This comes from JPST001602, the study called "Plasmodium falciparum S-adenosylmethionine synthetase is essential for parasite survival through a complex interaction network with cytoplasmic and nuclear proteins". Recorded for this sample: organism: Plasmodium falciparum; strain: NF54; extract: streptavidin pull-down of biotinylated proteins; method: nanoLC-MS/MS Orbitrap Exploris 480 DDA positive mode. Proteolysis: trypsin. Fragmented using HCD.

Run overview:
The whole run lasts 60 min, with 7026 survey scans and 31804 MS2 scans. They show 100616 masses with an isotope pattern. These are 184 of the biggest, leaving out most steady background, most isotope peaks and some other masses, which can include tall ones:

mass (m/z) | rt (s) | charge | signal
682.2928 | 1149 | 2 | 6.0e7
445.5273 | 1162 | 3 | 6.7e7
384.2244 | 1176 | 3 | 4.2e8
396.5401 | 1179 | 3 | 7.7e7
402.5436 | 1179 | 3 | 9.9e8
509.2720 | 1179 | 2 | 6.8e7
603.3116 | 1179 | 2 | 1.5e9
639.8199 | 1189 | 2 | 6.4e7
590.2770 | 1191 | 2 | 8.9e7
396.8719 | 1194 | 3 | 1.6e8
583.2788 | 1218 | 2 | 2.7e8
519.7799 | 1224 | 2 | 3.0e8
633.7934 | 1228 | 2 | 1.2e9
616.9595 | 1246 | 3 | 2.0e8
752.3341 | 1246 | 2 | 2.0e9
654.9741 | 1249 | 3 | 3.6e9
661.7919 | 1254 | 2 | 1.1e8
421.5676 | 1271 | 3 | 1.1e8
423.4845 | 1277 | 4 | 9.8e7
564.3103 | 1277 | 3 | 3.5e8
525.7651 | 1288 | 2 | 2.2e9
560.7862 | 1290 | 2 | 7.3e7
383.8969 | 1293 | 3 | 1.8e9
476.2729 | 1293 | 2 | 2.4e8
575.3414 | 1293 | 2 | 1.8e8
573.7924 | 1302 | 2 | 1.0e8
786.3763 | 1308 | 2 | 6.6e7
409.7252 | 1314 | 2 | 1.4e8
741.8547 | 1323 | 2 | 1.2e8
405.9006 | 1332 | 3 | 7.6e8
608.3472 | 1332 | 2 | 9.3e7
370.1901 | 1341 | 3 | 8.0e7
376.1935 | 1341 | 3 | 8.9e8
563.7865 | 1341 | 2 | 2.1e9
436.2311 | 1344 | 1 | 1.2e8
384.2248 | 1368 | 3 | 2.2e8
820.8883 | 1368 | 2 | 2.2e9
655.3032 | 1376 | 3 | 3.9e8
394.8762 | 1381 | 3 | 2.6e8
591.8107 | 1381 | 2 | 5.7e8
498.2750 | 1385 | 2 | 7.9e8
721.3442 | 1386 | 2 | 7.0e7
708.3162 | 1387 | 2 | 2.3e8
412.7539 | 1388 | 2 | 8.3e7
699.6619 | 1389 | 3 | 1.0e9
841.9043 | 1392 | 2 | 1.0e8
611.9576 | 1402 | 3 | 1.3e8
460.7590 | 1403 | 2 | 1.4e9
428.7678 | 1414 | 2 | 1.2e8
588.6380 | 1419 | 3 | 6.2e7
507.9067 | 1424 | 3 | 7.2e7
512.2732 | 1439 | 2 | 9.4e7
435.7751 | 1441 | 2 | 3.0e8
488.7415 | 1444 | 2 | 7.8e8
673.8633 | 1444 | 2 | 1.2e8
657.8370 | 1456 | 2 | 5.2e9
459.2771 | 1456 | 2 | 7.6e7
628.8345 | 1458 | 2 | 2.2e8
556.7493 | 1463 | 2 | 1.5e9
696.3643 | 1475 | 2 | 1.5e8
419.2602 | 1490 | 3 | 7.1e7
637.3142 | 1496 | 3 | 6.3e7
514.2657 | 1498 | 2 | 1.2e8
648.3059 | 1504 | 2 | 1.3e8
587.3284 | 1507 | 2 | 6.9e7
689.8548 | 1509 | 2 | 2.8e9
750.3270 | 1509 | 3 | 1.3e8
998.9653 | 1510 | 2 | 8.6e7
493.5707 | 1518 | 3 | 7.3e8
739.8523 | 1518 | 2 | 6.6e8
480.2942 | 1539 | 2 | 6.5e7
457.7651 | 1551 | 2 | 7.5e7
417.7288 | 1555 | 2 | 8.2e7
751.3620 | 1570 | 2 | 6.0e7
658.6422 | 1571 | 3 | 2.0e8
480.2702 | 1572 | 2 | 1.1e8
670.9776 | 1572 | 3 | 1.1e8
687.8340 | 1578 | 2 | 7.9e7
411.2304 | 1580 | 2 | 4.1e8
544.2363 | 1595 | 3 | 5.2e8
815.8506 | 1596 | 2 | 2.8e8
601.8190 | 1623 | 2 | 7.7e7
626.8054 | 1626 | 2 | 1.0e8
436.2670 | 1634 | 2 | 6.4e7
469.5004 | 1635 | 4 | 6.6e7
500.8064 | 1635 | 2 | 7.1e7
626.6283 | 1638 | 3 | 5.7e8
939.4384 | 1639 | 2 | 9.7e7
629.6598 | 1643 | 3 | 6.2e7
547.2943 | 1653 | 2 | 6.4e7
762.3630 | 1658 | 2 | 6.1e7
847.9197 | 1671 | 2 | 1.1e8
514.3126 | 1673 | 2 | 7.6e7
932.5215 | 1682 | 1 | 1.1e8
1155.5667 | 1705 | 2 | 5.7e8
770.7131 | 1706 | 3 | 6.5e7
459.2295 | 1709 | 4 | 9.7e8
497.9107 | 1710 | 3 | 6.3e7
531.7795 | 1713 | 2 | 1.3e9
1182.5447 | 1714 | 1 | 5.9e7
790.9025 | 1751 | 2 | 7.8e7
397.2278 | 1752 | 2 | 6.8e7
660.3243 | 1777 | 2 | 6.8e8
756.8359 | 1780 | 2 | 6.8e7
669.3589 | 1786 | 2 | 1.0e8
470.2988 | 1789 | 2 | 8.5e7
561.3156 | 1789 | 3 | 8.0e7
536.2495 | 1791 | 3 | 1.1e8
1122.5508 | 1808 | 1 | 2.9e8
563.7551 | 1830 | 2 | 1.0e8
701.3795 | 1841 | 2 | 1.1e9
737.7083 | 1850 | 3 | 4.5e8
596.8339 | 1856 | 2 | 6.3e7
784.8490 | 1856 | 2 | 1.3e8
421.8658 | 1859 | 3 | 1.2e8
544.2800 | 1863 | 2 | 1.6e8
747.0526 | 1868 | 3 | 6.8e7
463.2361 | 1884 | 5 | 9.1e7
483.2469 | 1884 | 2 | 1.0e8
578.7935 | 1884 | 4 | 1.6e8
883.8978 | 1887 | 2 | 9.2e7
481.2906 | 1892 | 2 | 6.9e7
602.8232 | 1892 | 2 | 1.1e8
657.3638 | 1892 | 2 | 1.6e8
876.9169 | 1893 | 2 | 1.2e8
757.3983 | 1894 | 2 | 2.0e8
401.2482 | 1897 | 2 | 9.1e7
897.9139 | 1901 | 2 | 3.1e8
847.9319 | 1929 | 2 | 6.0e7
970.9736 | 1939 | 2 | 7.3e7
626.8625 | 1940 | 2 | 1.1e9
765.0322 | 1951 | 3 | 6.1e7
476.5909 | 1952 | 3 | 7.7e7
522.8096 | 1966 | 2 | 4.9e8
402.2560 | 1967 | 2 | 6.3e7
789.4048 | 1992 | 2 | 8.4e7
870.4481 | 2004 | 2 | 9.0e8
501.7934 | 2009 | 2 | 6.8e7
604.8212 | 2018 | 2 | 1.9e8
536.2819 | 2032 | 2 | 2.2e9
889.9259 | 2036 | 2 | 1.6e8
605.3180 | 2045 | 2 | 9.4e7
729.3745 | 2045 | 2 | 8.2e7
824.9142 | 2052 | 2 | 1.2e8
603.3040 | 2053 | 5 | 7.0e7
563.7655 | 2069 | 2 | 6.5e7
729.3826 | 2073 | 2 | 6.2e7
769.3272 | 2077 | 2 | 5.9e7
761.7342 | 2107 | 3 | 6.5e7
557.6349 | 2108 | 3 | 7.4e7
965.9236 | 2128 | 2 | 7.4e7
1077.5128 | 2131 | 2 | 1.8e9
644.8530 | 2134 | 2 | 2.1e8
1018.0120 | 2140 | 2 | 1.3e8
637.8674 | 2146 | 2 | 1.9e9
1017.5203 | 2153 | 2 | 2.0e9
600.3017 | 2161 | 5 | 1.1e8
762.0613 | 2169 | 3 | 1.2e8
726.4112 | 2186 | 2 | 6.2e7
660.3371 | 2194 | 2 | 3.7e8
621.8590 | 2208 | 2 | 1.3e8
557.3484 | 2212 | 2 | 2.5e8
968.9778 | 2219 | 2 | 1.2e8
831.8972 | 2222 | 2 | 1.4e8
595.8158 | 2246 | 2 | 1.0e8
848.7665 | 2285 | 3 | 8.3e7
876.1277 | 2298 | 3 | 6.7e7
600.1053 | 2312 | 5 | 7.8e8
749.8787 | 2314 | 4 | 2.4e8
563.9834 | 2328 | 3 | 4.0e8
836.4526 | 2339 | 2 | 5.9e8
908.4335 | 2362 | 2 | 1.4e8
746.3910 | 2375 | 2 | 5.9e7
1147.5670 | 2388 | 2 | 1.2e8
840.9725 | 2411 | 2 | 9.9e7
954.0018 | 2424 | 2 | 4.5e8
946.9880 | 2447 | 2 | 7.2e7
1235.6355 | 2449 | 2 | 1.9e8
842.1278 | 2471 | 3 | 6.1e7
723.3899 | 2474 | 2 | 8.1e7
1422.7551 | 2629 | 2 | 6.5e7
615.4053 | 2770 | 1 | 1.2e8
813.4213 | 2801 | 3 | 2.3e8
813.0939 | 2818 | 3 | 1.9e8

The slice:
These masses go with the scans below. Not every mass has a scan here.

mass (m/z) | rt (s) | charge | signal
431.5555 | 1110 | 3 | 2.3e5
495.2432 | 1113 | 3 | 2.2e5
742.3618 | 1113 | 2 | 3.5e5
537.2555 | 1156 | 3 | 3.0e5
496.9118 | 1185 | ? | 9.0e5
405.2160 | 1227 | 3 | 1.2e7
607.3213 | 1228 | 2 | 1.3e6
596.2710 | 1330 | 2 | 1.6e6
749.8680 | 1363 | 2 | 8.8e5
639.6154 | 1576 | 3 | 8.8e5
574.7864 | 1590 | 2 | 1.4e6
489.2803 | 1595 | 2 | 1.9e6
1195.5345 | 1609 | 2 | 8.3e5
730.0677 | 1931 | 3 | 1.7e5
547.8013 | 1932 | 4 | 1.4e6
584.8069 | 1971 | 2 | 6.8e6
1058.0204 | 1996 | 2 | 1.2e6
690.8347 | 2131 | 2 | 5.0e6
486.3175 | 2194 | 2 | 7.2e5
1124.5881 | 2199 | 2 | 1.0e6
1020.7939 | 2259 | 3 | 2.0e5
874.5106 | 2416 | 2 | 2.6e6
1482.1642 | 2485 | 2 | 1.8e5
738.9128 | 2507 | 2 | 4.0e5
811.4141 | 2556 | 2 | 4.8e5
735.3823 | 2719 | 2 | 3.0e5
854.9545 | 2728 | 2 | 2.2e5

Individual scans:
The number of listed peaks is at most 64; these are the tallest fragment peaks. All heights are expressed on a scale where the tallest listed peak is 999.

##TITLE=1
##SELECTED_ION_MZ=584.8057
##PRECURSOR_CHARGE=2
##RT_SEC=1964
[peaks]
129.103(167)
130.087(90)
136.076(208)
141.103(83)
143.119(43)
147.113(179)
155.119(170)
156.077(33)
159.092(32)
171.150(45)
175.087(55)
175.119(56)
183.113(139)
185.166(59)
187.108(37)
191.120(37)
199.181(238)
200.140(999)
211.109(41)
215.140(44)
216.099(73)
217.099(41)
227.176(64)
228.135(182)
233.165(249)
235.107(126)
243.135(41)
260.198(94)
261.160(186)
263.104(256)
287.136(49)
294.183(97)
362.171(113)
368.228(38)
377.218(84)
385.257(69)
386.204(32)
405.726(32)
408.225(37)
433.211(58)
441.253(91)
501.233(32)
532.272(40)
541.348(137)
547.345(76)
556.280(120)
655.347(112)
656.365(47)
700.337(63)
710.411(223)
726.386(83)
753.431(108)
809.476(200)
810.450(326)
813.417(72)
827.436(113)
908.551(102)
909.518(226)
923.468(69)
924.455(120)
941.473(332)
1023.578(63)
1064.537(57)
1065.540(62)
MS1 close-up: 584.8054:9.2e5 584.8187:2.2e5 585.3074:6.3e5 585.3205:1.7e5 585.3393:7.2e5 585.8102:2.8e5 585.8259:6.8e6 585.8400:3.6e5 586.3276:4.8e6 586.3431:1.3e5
Possible identities:
1. NINTAVDFFK | 0.99
Peak labels:
m/z 129.103: y(1)-H2O
m/z 130.087: y(1)-NH3
m/z 147.113: y(1)
m/z 200.140: a(2)
m/z 211.109: b(2)-NH3
m/z 228.135: b(2)
m/z 287.136: int. NTA
m/z 294.183: y(2)
m/z 362.171: int. VDF
m/z 386.204: int. NTAV
m/z 433.211: int. AVDF
m/z 441.253: y(3)
m/z 556.280: y(4)
m/z 655.347: y(5)
m/z 726.386: y(6)
m/z 827.436: y(7)
m/z 923.468: y(8)-H2O
m/z 924.455: y(8)-NH3
m/z 941.473: y(8)

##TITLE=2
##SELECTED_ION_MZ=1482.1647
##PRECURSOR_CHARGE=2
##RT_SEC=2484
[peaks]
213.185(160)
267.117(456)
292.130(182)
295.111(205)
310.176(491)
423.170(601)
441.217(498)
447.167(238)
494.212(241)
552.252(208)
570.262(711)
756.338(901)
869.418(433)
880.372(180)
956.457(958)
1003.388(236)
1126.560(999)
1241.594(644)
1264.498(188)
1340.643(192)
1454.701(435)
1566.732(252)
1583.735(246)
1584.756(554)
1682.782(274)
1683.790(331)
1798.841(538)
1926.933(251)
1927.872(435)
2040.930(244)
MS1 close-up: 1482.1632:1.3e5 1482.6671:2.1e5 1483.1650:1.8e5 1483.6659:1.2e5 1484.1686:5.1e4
Possible identities:
1. MYQANDNSLEDVENVDGLSLWEMYK | 0.99
Peak labels:
m/z 267.117: a(2)
m/z 292.130: int. YQ
m/z 295.111: b(2)
m/z 310.176: y(2)
m/z 423.170: b(3)
m/z 441.217: y(3)
m/z 447.167: int. WEM
m/z 494.212: b(4)
m/z 552.252: y(4)-H2O
m/z 570.262: y(4)
m/z 756.338: y(5)
m/z 869.418: y(6)
m/z 956.457: y(7)
m/z 1126.560: y(9)
m/z 1241.594: y(10)
m/z 1264.498: b(11)-NH3
m/z 1340.643: y(11)
m/z 1454.701: y(12)
m/z 1566.732: y(13)-NH3
m/z 1583.735: y(13)

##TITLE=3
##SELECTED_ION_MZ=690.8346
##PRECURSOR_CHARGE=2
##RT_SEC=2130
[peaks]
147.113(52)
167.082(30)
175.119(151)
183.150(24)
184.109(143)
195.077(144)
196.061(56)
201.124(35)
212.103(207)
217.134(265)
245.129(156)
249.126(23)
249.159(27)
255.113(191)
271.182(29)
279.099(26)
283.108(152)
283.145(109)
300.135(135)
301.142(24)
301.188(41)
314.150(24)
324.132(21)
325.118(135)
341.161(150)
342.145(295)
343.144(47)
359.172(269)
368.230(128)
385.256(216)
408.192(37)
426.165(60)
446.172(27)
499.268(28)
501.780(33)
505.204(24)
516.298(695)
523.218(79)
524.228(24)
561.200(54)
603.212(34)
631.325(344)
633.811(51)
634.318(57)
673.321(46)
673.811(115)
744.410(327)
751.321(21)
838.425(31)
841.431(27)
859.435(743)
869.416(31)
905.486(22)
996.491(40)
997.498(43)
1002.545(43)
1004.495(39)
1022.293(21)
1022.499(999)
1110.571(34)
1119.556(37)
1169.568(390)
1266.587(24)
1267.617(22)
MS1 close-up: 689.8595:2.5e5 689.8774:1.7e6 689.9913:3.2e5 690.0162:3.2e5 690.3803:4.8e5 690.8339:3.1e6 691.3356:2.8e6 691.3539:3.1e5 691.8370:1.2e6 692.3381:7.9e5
Possible identities:
1. NPFYDIDMPIR | 0.99
Peak labels:
m/z 175.119: y(1)
m/z 184.109: a(2)
m/z 195.077: b(2)-NH3
m/z 212.103: b(2)
m/z 217.134: int. PF-CO
m/z 245.129: int. PF
m/z 279.099: int. YD
m/z 341.161: b(3)-H2O
m/z 342.145: b(3)-NH3
m/z 359.172: b(3)
m/z 368.230: y(3)-NH3
m/z 385.256: y(3)
m/z 408.192: int. PFY
m/z 426.165: int. FYD
m/z 499.268: y(4)-NH3
m/z 505.204: b(4)-NH3
m/z 516.298: y(4)
m/z 523.218: int. PFYD
m/z 631.325: y(5)
m/z 633.811: y(10) 2+
m/z 634.318: y(10) 2+ isotope
m/z 744.410: y(6)
m/z 841.431: y(7)-H2O
m/z 859.435: y(7)
m/z 1004.495: y(8)-H2O
m/z 1022.499: y(8)
m/z 1169.568: y(9)

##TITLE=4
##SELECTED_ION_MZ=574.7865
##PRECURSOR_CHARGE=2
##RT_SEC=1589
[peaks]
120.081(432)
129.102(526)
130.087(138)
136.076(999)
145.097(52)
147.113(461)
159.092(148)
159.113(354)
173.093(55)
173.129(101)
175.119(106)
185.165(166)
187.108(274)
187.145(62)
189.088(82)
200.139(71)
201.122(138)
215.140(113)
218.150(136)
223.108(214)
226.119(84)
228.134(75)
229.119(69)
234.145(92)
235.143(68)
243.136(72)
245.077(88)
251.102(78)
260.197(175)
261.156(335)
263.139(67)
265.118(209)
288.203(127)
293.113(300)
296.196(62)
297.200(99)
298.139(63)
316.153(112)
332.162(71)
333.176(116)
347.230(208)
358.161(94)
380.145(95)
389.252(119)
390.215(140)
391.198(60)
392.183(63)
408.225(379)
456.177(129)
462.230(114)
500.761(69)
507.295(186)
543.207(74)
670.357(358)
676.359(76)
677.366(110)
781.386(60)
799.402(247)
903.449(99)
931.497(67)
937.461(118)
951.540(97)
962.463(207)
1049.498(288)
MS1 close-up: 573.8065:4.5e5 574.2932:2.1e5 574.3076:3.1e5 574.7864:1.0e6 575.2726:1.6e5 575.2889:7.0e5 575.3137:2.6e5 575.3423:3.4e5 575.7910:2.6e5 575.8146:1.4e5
Possible identities:
1. VSYEYVFNK | 0.99
Peak labels:
m/z 120.081: Imm-F
m/z 129.102: y(1)-H2O
m/z 130.087: y(1)-NH3
m/z 136.076: Imm-Y
m/z 147.113: y(1)
m/z 159.113: a(2)
m/z 187.108: b(2)
m/z 223.108: int. SY-CO
m/z 235.143: int. YV-CO
m/z 251.102: int. SY
m/z 261.156: y(2)
m/z 263.139: int. YV
m/z 265.118: int. YE-CO
m/z 293.113: int. YE
m/z 332.162: b(3)-H2O
m/z 380.145: int. SYE
m/z 390.215: y(3)-H2O
m/z 391.198: y(3)-NH3
m/z 392.183: int. EYV
m/z 408.225: y(3)
m/z 456.177: int. YEY
m/z 507.295: y(4)
m/z 543.207: int. SYEY
m/z 670.357: y(5)
m/z 781.386: y(6)-H2O
m/z 799.402: y(6)
m/z 962.463: y(7)
m/z 1049.498: y(8)

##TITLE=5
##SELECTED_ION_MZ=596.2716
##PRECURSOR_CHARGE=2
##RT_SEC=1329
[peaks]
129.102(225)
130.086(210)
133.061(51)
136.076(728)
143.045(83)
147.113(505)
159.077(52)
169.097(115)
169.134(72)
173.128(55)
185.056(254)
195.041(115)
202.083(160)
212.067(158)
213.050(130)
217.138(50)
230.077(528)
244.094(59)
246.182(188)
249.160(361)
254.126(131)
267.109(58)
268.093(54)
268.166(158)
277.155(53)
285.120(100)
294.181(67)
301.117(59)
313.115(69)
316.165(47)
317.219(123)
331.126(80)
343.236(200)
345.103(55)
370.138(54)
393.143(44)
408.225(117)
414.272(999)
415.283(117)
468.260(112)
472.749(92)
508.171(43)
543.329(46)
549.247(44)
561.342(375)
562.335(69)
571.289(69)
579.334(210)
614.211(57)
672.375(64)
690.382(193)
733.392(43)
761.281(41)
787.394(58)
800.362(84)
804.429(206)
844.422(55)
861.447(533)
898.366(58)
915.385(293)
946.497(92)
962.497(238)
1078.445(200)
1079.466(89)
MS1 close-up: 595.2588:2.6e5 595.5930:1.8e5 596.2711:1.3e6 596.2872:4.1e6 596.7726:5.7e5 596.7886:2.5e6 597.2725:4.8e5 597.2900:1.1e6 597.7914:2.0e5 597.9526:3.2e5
Possible identities:
1. IYDNDYNFK | 0.99
Peak labels:
m/z 129.102: y(1)-H2O
m/z 130.086: y(1)-NH3
m/z 136.076: Imm-Y
m/z 147.113: y(1)
m/z 249.160: a(2)
m/z 277.155: b(2)
m/z 294.181: y(2)
m/z 345.103: int. DND
m/z 393.143: int. YDN
m/z 408.225: y(3)
m/z 508.171: int. YDND
m/z 571.289: y(4)
m/z 800.362: y(6)
m/z 898.366: b(7)
m/z 915.385: y(7)
m/z 1078.445: y(8)

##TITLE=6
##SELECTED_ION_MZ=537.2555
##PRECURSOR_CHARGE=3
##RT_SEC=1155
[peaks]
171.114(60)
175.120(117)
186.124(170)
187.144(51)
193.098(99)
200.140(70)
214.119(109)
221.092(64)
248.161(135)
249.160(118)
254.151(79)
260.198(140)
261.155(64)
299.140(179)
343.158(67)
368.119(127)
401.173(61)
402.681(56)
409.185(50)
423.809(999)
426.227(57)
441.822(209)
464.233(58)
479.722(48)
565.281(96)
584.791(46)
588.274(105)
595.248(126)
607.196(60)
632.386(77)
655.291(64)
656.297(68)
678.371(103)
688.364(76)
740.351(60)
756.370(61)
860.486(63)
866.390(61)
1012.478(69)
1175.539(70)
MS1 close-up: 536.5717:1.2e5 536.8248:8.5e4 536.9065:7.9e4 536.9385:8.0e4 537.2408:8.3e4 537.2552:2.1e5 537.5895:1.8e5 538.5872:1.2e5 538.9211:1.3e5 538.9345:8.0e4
Possible identities: no confident match

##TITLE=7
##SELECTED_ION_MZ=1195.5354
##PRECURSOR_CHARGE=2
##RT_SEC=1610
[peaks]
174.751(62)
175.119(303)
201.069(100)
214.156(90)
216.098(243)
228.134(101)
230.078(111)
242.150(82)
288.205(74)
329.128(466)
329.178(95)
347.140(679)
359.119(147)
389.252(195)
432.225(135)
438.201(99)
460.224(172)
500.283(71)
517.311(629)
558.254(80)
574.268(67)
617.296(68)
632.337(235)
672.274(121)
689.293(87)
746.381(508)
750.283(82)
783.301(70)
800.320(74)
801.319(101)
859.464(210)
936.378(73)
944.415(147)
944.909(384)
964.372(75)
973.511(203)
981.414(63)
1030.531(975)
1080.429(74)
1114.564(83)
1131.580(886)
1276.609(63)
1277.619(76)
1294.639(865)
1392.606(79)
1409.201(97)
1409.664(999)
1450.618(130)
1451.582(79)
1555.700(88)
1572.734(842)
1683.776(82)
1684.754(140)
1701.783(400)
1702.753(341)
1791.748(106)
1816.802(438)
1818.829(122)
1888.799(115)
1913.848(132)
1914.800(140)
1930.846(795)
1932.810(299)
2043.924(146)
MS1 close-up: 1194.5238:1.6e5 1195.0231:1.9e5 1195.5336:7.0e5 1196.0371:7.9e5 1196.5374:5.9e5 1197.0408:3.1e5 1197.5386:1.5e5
Possible identities:
1. MSQINDEYDYTGNINDQTIR | 0.99
Peak labels:
m/z 175.119: y(1)
m/z 201.069: b(2)-H2O
m/z 214.156: int. QI-CO
m/z 216.098: int. SQ
m/z 228.134: int. IN
m/z 230.078: int. ND
m/z 242.150: int. QI
m/z 288.205: y(2)
m/z 329.128: b(3)-H2O
m/z 347.140: b(3)
m/z 359.119: int. NDE
m/z 389.252: y(3)
m/z 432.225: a(4)
m/z 460.224: b(4)
m/z 500.283: y(4)-NH3
m/z 517.311: y(4)
m/z 574.268: b(5)
m/z 632.337: y(5)
m/z 672.274: b(6)-NH3
m/z 689.293: b(6)
m/z 746.381: y(6)
m/z 800.320: b(7)-H2O
m/z 801.319: b(7)-NH3
m/z 859.464: y(7)
m/z 964.372: b(8)-NH3
m/z 973.511: y(8)
m/z 1030.531: y(9)
m/z 1131.580: y(10)
m/z 1277.619: y(11)-NH3
m/z 1294.639: y(11)
m/z 1409.664: y(12)
m/z 1555.700: y(13)-NH3
m/z 1572.734: y(13)
m/z 1683.776: y(14)-H2O
m/z 1684.754: y(14)-NH3
m/z 1701.783: y(14)
m/z 1816.802: y(15)
m/z 1930.846: y(16)
m/z 2043.924: y(17)

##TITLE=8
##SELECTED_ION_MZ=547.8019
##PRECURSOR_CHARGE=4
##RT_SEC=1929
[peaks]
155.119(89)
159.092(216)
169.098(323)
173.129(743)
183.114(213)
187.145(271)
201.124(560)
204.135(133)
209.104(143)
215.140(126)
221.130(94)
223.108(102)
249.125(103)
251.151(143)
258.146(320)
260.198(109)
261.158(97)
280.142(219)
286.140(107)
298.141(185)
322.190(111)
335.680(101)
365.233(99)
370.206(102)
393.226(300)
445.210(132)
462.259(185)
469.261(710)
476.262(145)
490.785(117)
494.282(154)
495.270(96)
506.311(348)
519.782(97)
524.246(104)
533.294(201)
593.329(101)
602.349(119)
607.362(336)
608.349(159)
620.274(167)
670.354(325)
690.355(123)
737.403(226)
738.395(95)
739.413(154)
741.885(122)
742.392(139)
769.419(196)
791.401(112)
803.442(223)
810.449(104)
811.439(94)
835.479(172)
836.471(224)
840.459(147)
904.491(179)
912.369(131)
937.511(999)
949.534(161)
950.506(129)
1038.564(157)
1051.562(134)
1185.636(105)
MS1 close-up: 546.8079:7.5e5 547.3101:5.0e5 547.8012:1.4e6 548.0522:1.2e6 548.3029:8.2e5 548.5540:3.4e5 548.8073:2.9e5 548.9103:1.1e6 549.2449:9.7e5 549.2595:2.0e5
Possible identities:
1. VTLAAHLPAEFTPAVHASLDK | 0.99
Peak labels:
m/z 169.098: int. PA
m/z 173.129: a(2)
m/z 183.114: b(2)-H2O
m/z 187.145: int. TL-CO
m/z 201.124: b(2)
m/z 209.104: int. AH
m/z 215.140: int. TL
m/z 221.130: int. FT-CO
m/z 249.125: int. FT
m/z 251.151: int. HL
m/z 258.146: y(5)-H2O 2+
m/z 280.142: int. AAH
m/z 298.141: int. PAE
m/z 322.190: int. AHL
m/z 335.680: y(6) 2+
m/z 393.226: int. LAAH
m/z 445.210: int. PAEF
m/z 462.259: y(4)
m/z 469.261: y(9) 2+
m/z 476.262: int. PAVHA
m/z 519.782: y(10) 2+
m/z 533.294: y(5)
m/z 593.329: y(11) 2+
m/z 670.354: y(6)
m/z 741.885: y(14) 2+
m/z 742.392: y(14) 2+ isotope
m/z 769.419: y(7)
m/z 840.459: y(8)
m/z 937.511: y(9)
m/z 1038.564: y(10)
m/z 1185.636: y(11)

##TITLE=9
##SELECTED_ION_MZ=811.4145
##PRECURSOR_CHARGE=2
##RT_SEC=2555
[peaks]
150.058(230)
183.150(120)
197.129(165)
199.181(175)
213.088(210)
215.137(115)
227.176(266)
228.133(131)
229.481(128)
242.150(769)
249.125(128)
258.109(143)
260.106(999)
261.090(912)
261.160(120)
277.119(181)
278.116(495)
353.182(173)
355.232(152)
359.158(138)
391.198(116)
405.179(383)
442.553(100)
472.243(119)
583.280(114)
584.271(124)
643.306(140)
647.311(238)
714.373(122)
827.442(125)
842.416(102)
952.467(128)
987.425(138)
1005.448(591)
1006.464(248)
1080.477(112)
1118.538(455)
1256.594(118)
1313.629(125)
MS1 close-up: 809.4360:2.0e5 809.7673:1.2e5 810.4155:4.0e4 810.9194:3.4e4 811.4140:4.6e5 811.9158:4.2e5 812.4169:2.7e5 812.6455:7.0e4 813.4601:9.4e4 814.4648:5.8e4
Possible identities:
1. FEQLETEQLLLQM | 0.99
Peak labels:
m/z 150.058: y(1)
m/z 199.181: int. LL-CO
m/z 227.176: int. LL
m/z 242.150: int. QL
m/z 249.125: a(2)
m/z 258.109: int. EQ
m/z 260.106: y(2)-H2O
m/z 261.090: y(2)-NH3
m/z 277.119: b(2)
m/z 278.116: y(2)
m/z 355.232: int. QLL
m/z 359.158: int. TEQ
m/z 391.198: y(3)
m/z 405.179: b(3)
m/z 472.243: int. QLET
m/z 647.311: b(5)
m/z 987.425: b(8)-H2O
m/z 1005.448: b(8)
m/z 1118.538: b(9)

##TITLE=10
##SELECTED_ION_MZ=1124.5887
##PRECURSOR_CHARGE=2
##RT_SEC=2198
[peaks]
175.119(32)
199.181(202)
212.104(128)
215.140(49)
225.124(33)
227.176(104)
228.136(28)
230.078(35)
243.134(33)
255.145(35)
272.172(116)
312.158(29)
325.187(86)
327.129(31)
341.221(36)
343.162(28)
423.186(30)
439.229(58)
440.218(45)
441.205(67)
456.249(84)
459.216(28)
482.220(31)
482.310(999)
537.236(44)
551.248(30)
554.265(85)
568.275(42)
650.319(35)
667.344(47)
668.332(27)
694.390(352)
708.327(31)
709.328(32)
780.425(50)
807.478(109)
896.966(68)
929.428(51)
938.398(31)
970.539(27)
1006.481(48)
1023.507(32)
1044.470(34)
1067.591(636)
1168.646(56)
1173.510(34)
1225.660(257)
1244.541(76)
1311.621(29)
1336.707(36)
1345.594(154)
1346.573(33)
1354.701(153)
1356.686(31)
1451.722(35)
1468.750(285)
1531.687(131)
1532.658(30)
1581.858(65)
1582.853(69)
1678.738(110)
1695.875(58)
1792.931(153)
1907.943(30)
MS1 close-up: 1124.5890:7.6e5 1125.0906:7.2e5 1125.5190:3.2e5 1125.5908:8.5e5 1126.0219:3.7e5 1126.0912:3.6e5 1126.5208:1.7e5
Possible identities:
1. LINDPNLNEGTPYLPDPLPR | 0.99
Peak labels:
m/z 175.119: y(1)
m/z 199.181: a(2)
m/z 212.104: int. PN
m/z 227.176: b(2)
m/z 228.136: int. IN
m/z 230.078: int. ND
m/z 255.145: y(2)-NH3
m/z 272.172: y(2)
m/z 325.187: int. PNL
m/z 327.129: int. NDP
m/z 341.221: b(3)
m/z 343.162: int. IND
m/z 439.229: int. PNLN
m/z 440.218: int. INDP
m/z 456.249: b(4)
m/z 482.310: y(4)
m/z 568.275: int. PNLNE
m/z 650.319: b(6)-NH3
m/z 667.344: b(6)
m/z 694.390: y(6)
m/z 780.425: b(7)
m/z 807.478: y(7)
m/z 896.966: y(16) 2+
m/z 970.539: y(8)
m/z 1006.481: b(9)-NH3
m/z 1023.507: b(9)
m/z 1067.591: y(9)
m/z 1168.646: y(10)
m/z 1225.660: y(11)
m/z 1336.707: y(12)-H2O
m/z 1354.701: y(12)
m/z 1451.722: y(13)-NH3
m/z 1468.750: y(13)
m/z 1695.875: y(15)
m/z 1792.931: y(16)
m/z 1907.943: y(17)

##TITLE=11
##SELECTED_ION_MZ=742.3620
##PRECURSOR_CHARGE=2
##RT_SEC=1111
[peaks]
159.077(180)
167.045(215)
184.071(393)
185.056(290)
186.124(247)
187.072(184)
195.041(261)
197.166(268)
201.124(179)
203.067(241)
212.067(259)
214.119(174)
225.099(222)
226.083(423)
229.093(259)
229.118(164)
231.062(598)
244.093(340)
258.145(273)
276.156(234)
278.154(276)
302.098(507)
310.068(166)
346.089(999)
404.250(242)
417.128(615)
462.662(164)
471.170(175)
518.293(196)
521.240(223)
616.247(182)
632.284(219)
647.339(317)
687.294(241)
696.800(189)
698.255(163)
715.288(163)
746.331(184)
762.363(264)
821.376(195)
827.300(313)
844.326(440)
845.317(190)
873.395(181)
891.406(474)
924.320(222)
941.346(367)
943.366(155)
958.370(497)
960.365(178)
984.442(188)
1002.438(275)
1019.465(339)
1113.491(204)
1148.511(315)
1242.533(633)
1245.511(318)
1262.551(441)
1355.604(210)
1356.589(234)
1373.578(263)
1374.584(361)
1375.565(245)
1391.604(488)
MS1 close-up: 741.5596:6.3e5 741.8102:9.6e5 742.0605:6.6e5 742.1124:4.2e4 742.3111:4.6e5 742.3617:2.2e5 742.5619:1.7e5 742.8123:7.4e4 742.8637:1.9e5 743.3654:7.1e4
Possible identities:
1. KIEEYNSVNEMK | 0.90
Peak labels:
m/z 278.154: y(2)
m/z 521.240: y(4)
m/z 821.376: y(7)
m/z 984.442: y(8)
m/z 1113.491: y(9)
m/z 1242.533: y(10)
m/z 1355.604: y(11)

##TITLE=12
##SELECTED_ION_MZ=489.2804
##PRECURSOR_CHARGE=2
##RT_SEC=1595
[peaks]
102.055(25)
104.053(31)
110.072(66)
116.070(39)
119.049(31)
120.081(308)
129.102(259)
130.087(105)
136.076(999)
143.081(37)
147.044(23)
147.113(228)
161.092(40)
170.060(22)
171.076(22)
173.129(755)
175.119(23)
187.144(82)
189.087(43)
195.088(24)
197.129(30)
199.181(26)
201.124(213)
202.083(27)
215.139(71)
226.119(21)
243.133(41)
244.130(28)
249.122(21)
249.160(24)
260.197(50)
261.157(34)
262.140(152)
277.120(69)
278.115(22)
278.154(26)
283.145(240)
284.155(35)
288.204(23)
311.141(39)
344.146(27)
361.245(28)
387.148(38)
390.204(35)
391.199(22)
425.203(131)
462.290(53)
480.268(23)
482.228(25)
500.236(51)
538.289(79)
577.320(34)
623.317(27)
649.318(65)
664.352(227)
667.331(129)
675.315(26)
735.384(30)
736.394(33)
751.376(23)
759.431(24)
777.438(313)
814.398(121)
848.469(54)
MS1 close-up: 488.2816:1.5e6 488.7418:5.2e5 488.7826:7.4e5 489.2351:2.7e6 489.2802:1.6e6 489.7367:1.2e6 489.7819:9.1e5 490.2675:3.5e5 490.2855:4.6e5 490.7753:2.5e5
Possible identities:
1. SLLSDTTLK | 0.99
Peak labels:
m/z 129.102: y(1)-H2O
m/z 130.087: y(1)-NH3
m/z 147.113: y(1)
m/z 173.129: a(2)
m/z 201.124: b(2)
m/z 260.197: y(2)
m/z 361.245: y(3)
m/z 462.290: y(4)
m/z 577.320: y(5)
m/z 664.352: y(6)
m/z 759.431: y(7)-H2O
m/z 777.438: y(7)

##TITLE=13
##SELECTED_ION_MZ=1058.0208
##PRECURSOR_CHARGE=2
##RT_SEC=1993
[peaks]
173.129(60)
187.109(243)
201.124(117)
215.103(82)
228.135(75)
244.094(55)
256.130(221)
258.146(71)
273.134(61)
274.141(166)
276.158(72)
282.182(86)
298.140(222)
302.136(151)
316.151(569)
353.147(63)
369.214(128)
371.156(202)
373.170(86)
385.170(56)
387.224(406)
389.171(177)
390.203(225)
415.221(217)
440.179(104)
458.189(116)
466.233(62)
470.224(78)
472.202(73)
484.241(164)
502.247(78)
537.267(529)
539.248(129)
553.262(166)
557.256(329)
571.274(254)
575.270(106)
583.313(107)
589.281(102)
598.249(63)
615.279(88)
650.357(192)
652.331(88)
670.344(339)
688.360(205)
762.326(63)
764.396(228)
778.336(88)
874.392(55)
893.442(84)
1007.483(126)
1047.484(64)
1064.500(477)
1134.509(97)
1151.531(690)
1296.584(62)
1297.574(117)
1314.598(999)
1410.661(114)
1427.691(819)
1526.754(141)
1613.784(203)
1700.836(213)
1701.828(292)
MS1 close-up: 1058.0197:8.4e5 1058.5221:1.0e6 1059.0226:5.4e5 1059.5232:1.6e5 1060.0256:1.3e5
Possible identities:
1. ISDVSSVIYSGNENIFNEK | 0.99
Peak labels:
m/z 173.129: a(2)
m/z 187.109: int. VS
m/z 201.124: b(2)
m/z 215.103: int. DV
m/z 228.135: int. NI
m/z 244.094: int. NE
m/z 256.130: int. VSS-H2O
m/z 258.146: y(2)-H2O
m/z 274.141: int. VSS
m/z 276.158: y(2)
m/z 298.140: b(3)-H2O
m/z 302.136: int. SDV
m/z 316.151: b(3)
m/z 373.170: y(3)-NH3
m/z 387.224: a(4)
m/z 389.171: int. SDVS
m/z 390.203: y(3)
m/z 415.221: b(4)
m/z 484.241: b(5)-H2O
m/z 502.247: b(5)
m/z 537.267: y(4)
m/z 571.274: b(6)-H2O
m/z 589.281: b(6)
m/z 650.357: y(5)
m/z 670.344: b(7)-H2O
m/z 688.360: b(7)
m/z 764.396: y(6)
m/z 893.442: y(7)
m/z 1007.483: y(8)
m/z 1047.484: y(9)-NH3
m/z 1064.500: y(9)
m/z 1134.509: y(10)-NH3
m/z 1151.531: y(10)
m/z 1296.584: y(11)-H2O
m/z 1297.574: y(11)-NH3
m/z 1314.598: y(11)
m/z 1410.661: y(12)-NH3
m/z 1427.691: y(12)
m/z 1526.754: y(13)
m/z 1613.784: y(14)
m/z 1700.836: y(15)
m/z 1701.828: y(15) isotope

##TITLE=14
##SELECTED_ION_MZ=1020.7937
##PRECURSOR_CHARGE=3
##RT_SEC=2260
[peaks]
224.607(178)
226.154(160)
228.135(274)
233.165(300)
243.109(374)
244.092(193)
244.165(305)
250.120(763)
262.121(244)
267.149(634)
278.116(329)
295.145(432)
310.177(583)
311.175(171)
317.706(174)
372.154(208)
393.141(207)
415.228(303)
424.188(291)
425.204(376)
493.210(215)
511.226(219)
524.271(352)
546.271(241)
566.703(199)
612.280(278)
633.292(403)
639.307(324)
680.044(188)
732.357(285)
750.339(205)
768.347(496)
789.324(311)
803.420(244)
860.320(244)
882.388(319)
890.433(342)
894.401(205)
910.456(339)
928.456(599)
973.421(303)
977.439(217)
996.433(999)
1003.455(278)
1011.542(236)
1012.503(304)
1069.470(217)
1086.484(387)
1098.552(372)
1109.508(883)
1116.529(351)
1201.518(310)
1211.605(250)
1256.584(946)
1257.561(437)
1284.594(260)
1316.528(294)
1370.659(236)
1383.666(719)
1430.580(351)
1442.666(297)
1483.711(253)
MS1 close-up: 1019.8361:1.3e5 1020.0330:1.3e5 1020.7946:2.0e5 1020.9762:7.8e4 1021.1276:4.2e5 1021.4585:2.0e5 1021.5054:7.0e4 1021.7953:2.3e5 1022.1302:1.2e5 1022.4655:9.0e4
Possible identities:
1. NYDSNEHLIDDNFNLFLNNEDVDYK | 0.99
Peak labels:
m/z 228.135: int. NL
m/z 244.092: int. NE
m/z 250.120: a(2)
m/z 262.121: int. NF
m/z 278.116: b(2)
m/z 310.177: y(2)
m/z 393.141: b(3)
m/z 425.204: y(3)
m/z 524.271: y(4)
m/z 639.307: y(5)
m/z 750.339: y(6)-H2O
m/z 768.347: y(6)
m/z 789.324: b(13) 2+
m/z 860.320: b(7)
m/z 882.388: y(7)
m/z 996.433: y(8)
m/z 1069.470: b(9)-NH3
m/z 1086.484: b(9)
m/z 1109.508: y(9)
m/z 1201.518: b(10)
m/z 1256.584: y(10)
m/z 1316.528: b(11)
m/z 1430.580: b(12)
m/z 1483.711: y(12)

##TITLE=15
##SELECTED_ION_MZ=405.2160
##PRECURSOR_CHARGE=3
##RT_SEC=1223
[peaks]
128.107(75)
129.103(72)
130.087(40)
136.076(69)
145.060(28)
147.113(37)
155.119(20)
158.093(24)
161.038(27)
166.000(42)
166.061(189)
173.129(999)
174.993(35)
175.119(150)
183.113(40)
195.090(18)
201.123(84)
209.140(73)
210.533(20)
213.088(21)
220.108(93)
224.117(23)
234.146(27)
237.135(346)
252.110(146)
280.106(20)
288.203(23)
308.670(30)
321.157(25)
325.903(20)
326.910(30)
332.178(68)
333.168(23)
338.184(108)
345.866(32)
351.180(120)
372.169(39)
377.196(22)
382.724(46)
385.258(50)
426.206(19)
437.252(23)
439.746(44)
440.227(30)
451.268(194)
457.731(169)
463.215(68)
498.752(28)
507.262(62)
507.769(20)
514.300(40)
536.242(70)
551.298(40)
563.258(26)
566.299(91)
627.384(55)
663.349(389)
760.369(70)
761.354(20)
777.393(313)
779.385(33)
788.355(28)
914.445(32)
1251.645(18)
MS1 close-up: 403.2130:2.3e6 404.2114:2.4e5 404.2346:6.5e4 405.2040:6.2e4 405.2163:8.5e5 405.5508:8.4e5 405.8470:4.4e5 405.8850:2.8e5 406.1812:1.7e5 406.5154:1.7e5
Possible identities:
1. SIVHNPDIYR | 0.99
Peak labels:
m/z 136.076: Imm-Y
m/z 158.093: y(1)-NH3
m/z 173.129: a(2)
m/z 175.119: y(1)
m/z 183.113: b(2)-H2O
m/z 201.123: b(2)
m/z 209.140: int. VH-CO
m/z 213.088: int. PD
m/z 224.117: int. HN-CO
m/z 237.135: int. VH
m/z 252.110: int. HN
m/z 321.157: y(2)-NH3
m/z 332.178: y(5) 2+
m/z 338.184: y(2)
m/z 351.180: int. VHN
m/z 437.252: b(4)
m/z 451.268: y(3)
m/z 457.731: y(7) 2+
m/z 498.752: y(8)-NH3 2+
m/z 507.262: y(8) 2+
m/z 551.298: b(5)
m/z 566.299: y(4)
m/z 663.349: y(5)
m/z 760.369: y(6)-NH3
m/z 777.393: y(6)
m/z 914.445: y(7)

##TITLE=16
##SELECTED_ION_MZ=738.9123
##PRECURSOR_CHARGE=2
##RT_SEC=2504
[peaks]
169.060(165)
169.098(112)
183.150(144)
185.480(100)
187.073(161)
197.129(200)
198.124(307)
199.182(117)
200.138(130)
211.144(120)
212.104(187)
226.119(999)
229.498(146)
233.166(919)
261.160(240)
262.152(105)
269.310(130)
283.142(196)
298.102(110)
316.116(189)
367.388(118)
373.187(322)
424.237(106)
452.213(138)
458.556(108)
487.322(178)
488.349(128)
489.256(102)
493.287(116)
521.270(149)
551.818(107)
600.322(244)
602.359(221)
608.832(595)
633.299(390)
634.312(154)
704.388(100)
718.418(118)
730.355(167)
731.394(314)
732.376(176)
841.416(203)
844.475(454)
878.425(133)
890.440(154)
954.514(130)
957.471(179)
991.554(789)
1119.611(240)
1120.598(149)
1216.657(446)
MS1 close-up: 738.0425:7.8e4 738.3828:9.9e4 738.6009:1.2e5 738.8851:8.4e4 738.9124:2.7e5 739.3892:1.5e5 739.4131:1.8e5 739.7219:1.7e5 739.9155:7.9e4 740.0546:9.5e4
Possible identities:
1. FIPQFIEDLNLK | 0.99
Peak labels:
m/z 233.166: a(2)
m/z 261.160: b(2)
m/z 373.187: int. PQF
m/z 487.322: y(4)
m/z 600.322: y(10)-NH3 2+
m/z 602.359: y(5)
m/z 608.832: y(10) 2+
m/z 731.394: y(6)
m/z 844.475: y(7)
m/z 991.554: y(8)
m/z 1119.611: y(9)
m/z 1216.657: y(10)

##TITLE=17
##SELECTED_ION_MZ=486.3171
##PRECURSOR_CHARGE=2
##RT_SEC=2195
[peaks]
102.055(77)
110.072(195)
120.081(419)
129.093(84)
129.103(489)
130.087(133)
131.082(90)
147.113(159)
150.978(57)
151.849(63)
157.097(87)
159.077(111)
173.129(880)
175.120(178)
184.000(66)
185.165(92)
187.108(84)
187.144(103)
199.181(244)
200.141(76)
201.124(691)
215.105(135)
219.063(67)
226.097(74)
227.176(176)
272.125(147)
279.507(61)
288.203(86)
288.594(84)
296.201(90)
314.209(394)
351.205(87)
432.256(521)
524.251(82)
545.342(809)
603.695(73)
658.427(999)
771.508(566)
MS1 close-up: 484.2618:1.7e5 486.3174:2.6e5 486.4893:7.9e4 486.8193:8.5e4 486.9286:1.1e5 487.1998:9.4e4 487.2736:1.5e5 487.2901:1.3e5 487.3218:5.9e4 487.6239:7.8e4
Possible identities:
1. SLILLGSLR | 0.99
Peak labels:
m/z 173.129: a(2)
m/z 175.120: y(1)
m/z 199.181: int. LI-CO
m/z 201.124: b(2)
m/z 227.176: int. LI
m/z 288.203: y(2)
m/z 296.201: b(3)-H2O
m/z 314.209: b(3)
m/z 432.256: y(4)
m/z 545.342: y(5)
m/z 658.427: y(6)
m/z 771.508: y(7)

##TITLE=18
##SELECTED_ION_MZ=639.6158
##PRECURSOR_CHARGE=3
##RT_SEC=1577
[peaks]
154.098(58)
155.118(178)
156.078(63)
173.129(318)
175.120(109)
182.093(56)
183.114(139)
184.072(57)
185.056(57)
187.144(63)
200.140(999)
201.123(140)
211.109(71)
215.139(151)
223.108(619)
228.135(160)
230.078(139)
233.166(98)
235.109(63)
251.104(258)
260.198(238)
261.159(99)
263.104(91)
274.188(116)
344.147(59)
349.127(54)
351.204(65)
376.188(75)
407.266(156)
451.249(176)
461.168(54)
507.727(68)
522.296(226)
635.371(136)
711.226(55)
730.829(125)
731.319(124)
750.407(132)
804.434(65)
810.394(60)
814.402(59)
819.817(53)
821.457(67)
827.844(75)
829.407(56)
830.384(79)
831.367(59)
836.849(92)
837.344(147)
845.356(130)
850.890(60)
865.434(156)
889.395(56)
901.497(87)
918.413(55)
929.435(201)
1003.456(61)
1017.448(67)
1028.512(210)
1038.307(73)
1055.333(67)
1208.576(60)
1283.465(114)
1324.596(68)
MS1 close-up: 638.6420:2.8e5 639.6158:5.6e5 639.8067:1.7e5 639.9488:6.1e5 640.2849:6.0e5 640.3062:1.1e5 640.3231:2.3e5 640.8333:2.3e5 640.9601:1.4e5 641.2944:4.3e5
Possible identities:
1. NINDHDNDNDDIDFIK | 0.99
Peak labels:
m/z 200.140: a(2)
m/z 211.109: b(2)-NH3
m/z 228.135: b(2)
m/z 260.198: y(2)
m/z 344.147: int. DDI
m/z 376.188: int. IDF
m/z 407.266: y(3)
m/z 461.168: b(8)-NH3 2+
m/z 522.296: y(4)
m/z 750.407: y(6)
m/z 836.849: y(14)-NH3 2+
m/z 837.344: y(14)-NH3 2+ isotope
m/z 845.356: y(14) 2+
m/z 865.434: y(7)

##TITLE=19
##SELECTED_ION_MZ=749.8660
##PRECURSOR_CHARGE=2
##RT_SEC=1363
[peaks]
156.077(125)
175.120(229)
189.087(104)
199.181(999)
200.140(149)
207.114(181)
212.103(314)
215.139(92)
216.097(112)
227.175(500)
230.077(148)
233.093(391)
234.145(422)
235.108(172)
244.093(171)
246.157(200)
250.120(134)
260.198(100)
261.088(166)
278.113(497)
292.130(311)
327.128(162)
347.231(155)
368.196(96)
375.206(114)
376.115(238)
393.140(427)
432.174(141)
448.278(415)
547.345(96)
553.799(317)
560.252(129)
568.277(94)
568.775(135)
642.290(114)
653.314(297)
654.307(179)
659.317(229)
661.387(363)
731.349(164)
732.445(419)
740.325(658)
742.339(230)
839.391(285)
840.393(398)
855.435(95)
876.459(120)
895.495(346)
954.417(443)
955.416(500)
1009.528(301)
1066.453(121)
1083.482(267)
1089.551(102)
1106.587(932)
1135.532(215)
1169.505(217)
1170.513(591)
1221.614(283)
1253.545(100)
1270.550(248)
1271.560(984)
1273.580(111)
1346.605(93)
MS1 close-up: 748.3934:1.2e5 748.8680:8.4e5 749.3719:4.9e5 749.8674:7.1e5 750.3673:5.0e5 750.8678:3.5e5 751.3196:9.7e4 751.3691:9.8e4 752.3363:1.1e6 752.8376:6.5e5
Possible identities:
1. YNDPNYANVTISK | 0.99
Peak labels:
m/z 234.145: y(2)
m/z 250.120: a(2)
m/z 261.088: b(2)-NH3
m/z 278.113: b(2)
m/z 327.128: int. NDP
m/z 347.231: y(3)
m/z 376.115: b(3)-NH3
m/z 393.140: b(3)
m/z 448.278: y(4)
m/z 547.345: y(5)
m/z 553.799: y(10) 2+
m/z 659.317: y(12)-H2O 2+
m/z 661.387: y(6)
m/z 895.495: y(8)
m/z 1009.528: y(9)
m/z 1089.551: y(10)-NH3
m/z 1106.587: y(10)
m/z 1221.614: y(11)
Looks chimeric with: LLTSQDVSYDEAR/2 at m/z 748.87, with y(1) 175.120, b(2) 227.175, y(2) 246.157, y(6) 740.325, y(7) 839.391, y(8) 954.417, y(10) 1169.505, y(11) 1270.550

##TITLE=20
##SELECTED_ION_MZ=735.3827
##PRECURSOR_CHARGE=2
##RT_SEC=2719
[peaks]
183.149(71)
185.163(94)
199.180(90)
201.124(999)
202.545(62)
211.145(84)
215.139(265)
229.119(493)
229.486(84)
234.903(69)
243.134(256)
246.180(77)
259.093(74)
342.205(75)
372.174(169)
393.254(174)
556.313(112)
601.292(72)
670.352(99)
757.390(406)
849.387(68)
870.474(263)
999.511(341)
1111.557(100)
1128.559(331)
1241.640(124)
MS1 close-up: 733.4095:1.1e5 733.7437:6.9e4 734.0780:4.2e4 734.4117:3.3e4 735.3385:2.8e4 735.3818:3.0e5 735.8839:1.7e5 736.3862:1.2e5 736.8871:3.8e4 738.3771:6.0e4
Possible identities:
1. DIIEEISNYFVK | 0.99
Peak labels:
m/z 201.124: a(2)
m/z 215.139: int. IE-CO
m/z 229.119: b(2)
m/z 243.134: int. IE
m/z 246.180: y(2)
m/z 259.093: int. EE
m/z 342.205: b(3)
m/z 372.174: int. IEE
m/z 393.254: y(3)
m/z 556.313: y(4)
m/z 670.352: y(5)
m/z 757.390: y(6)
m/z 870.474: y(7)
m/z 999.511: y(8)
m/z 1128.559: y(9)
m/z 1241.640: y(10)

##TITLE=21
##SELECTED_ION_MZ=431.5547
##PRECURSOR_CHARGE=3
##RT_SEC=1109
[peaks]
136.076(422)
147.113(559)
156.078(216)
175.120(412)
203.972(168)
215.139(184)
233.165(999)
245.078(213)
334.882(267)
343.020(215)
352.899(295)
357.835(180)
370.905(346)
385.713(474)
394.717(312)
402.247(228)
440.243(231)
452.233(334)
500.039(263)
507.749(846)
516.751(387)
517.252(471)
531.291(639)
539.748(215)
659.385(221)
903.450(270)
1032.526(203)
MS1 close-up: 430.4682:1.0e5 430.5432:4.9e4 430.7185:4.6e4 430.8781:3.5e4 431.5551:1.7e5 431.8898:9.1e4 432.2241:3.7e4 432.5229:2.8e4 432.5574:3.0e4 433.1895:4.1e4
Possible identities:
1. FIEDEKENIR | 0.99
Peak labels:
m/z 175.120: y(1)
m/z 233.165: a(2)
m/z 245.078: int. ED
m/z 385.713: y(6)-H2O 2+
m/z 394.717: y(6) 2+
m/z 402.247: y(3)
m/z 452.233: y(7) 2+
m/z 507.749: y(8)-H2O 2+
m/z 516.751: y(8) 2+
m/z 517.252: y(8) 2+ isotope
m/z 531.291: y(4)
m/z 659.385: y(5)
m/z 903.450: y(7)

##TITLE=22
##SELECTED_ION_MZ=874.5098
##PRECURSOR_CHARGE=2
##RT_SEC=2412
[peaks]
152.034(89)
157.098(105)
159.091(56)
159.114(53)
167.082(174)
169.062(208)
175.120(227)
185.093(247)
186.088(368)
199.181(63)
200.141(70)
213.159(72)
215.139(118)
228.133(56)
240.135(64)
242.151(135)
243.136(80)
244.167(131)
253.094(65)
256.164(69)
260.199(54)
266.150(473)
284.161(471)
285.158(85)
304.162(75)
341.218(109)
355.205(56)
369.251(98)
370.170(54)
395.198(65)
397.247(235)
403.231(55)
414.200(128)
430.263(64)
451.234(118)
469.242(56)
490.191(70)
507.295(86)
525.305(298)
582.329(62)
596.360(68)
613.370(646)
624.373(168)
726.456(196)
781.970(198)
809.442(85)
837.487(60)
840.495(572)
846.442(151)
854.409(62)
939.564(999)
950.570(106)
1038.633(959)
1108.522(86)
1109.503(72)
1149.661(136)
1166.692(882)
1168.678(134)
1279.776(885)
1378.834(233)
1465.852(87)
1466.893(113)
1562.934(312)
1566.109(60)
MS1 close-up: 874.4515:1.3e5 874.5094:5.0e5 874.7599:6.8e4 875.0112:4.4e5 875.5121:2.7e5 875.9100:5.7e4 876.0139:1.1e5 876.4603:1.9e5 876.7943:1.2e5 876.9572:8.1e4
Possible identities: none found

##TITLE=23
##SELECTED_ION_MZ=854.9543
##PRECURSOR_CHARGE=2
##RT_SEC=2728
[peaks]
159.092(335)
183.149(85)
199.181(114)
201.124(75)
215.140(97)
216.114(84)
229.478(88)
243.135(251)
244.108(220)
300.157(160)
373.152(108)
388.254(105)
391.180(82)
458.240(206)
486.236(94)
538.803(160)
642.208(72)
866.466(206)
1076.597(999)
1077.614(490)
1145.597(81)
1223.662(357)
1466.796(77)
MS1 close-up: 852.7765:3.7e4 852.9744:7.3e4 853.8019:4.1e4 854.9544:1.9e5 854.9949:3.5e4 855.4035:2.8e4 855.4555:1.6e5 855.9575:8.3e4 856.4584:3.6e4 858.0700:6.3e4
Possible identities:
1. LEGWFPLYDSLAGLK | 0.90
Peak labels:
m/z 159.092: Imm-W
m/z 201.124: int. SL
m/z 215.140: a(2)
m/z 216.114: int. GW-CO
m/z 243.135: b(2)
m/z 244.108: int. GW
m/z 300.157: b(3)
m/z 373.152: int. EGW
m/z 388.254: y(4)
m/z 391.180: int. GWF
m/z 458.240: a(4)
m/z 486.236: b(4)
m/z 538.803: y(10) 2+
m/z 866.466: y(8)
m/z 1076.597: y(10)
m/z 1223.662: y(11)
m/z 1466.796: y(13)

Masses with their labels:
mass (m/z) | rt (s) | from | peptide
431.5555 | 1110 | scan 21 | FIEDEKENIR
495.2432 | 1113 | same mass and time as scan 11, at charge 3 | KIEEYNSVNEMK
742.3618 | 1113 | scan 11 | KIEEYNSVNEMK
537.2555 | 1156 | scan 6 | unknown
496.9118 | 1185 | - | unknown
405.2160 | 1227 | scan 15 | SIVHNPDIYR
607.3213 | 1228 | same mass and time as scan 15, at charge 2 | SIVHNPDIYR
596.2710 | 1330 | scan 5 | IYDNDYNFK
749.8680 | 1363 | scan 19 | YNDPNYANVTISK
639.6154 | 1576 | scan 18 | NINDHDNDNDDIDFIK
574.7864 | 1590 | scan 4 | VSYEYVFNK
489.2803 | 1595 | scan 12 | SLLSDTTLK
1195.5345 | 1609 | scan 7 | MSQINDEYDYTGNINDQTIR
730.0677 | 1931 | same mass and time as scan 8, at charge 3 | VTLAAHLPAEFTPAVHASLDK
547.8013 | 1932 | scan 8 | VTLAAHLPAEFTPAVHASLDK
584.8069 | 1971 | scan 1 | NINTAVDFFK
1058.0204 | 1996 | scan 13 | ISDVSSVIYSGNENIFNEK
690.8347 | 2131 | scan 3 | NPFYDIDMPIR
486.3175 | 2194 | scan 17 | SLILLGSLR
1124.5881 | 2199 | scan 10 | LINDPNLNEGTPYLPDPLPR
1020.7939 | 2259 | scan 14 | NYDSNEHLIDDNFNLFLNNEDVDYK
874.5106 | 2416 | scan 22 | unknown
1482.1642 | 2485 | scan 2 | MYQANDNSLEDVENVDGLSLWEMYK
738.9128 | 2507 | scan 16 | FIPQFIEDLNLK
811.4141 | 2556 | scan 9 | FEQLETEQLLLQM
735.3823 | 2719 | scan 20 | DIIEEISNYFVK
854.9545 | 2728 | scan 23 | LEGWFPLYDSLAGLK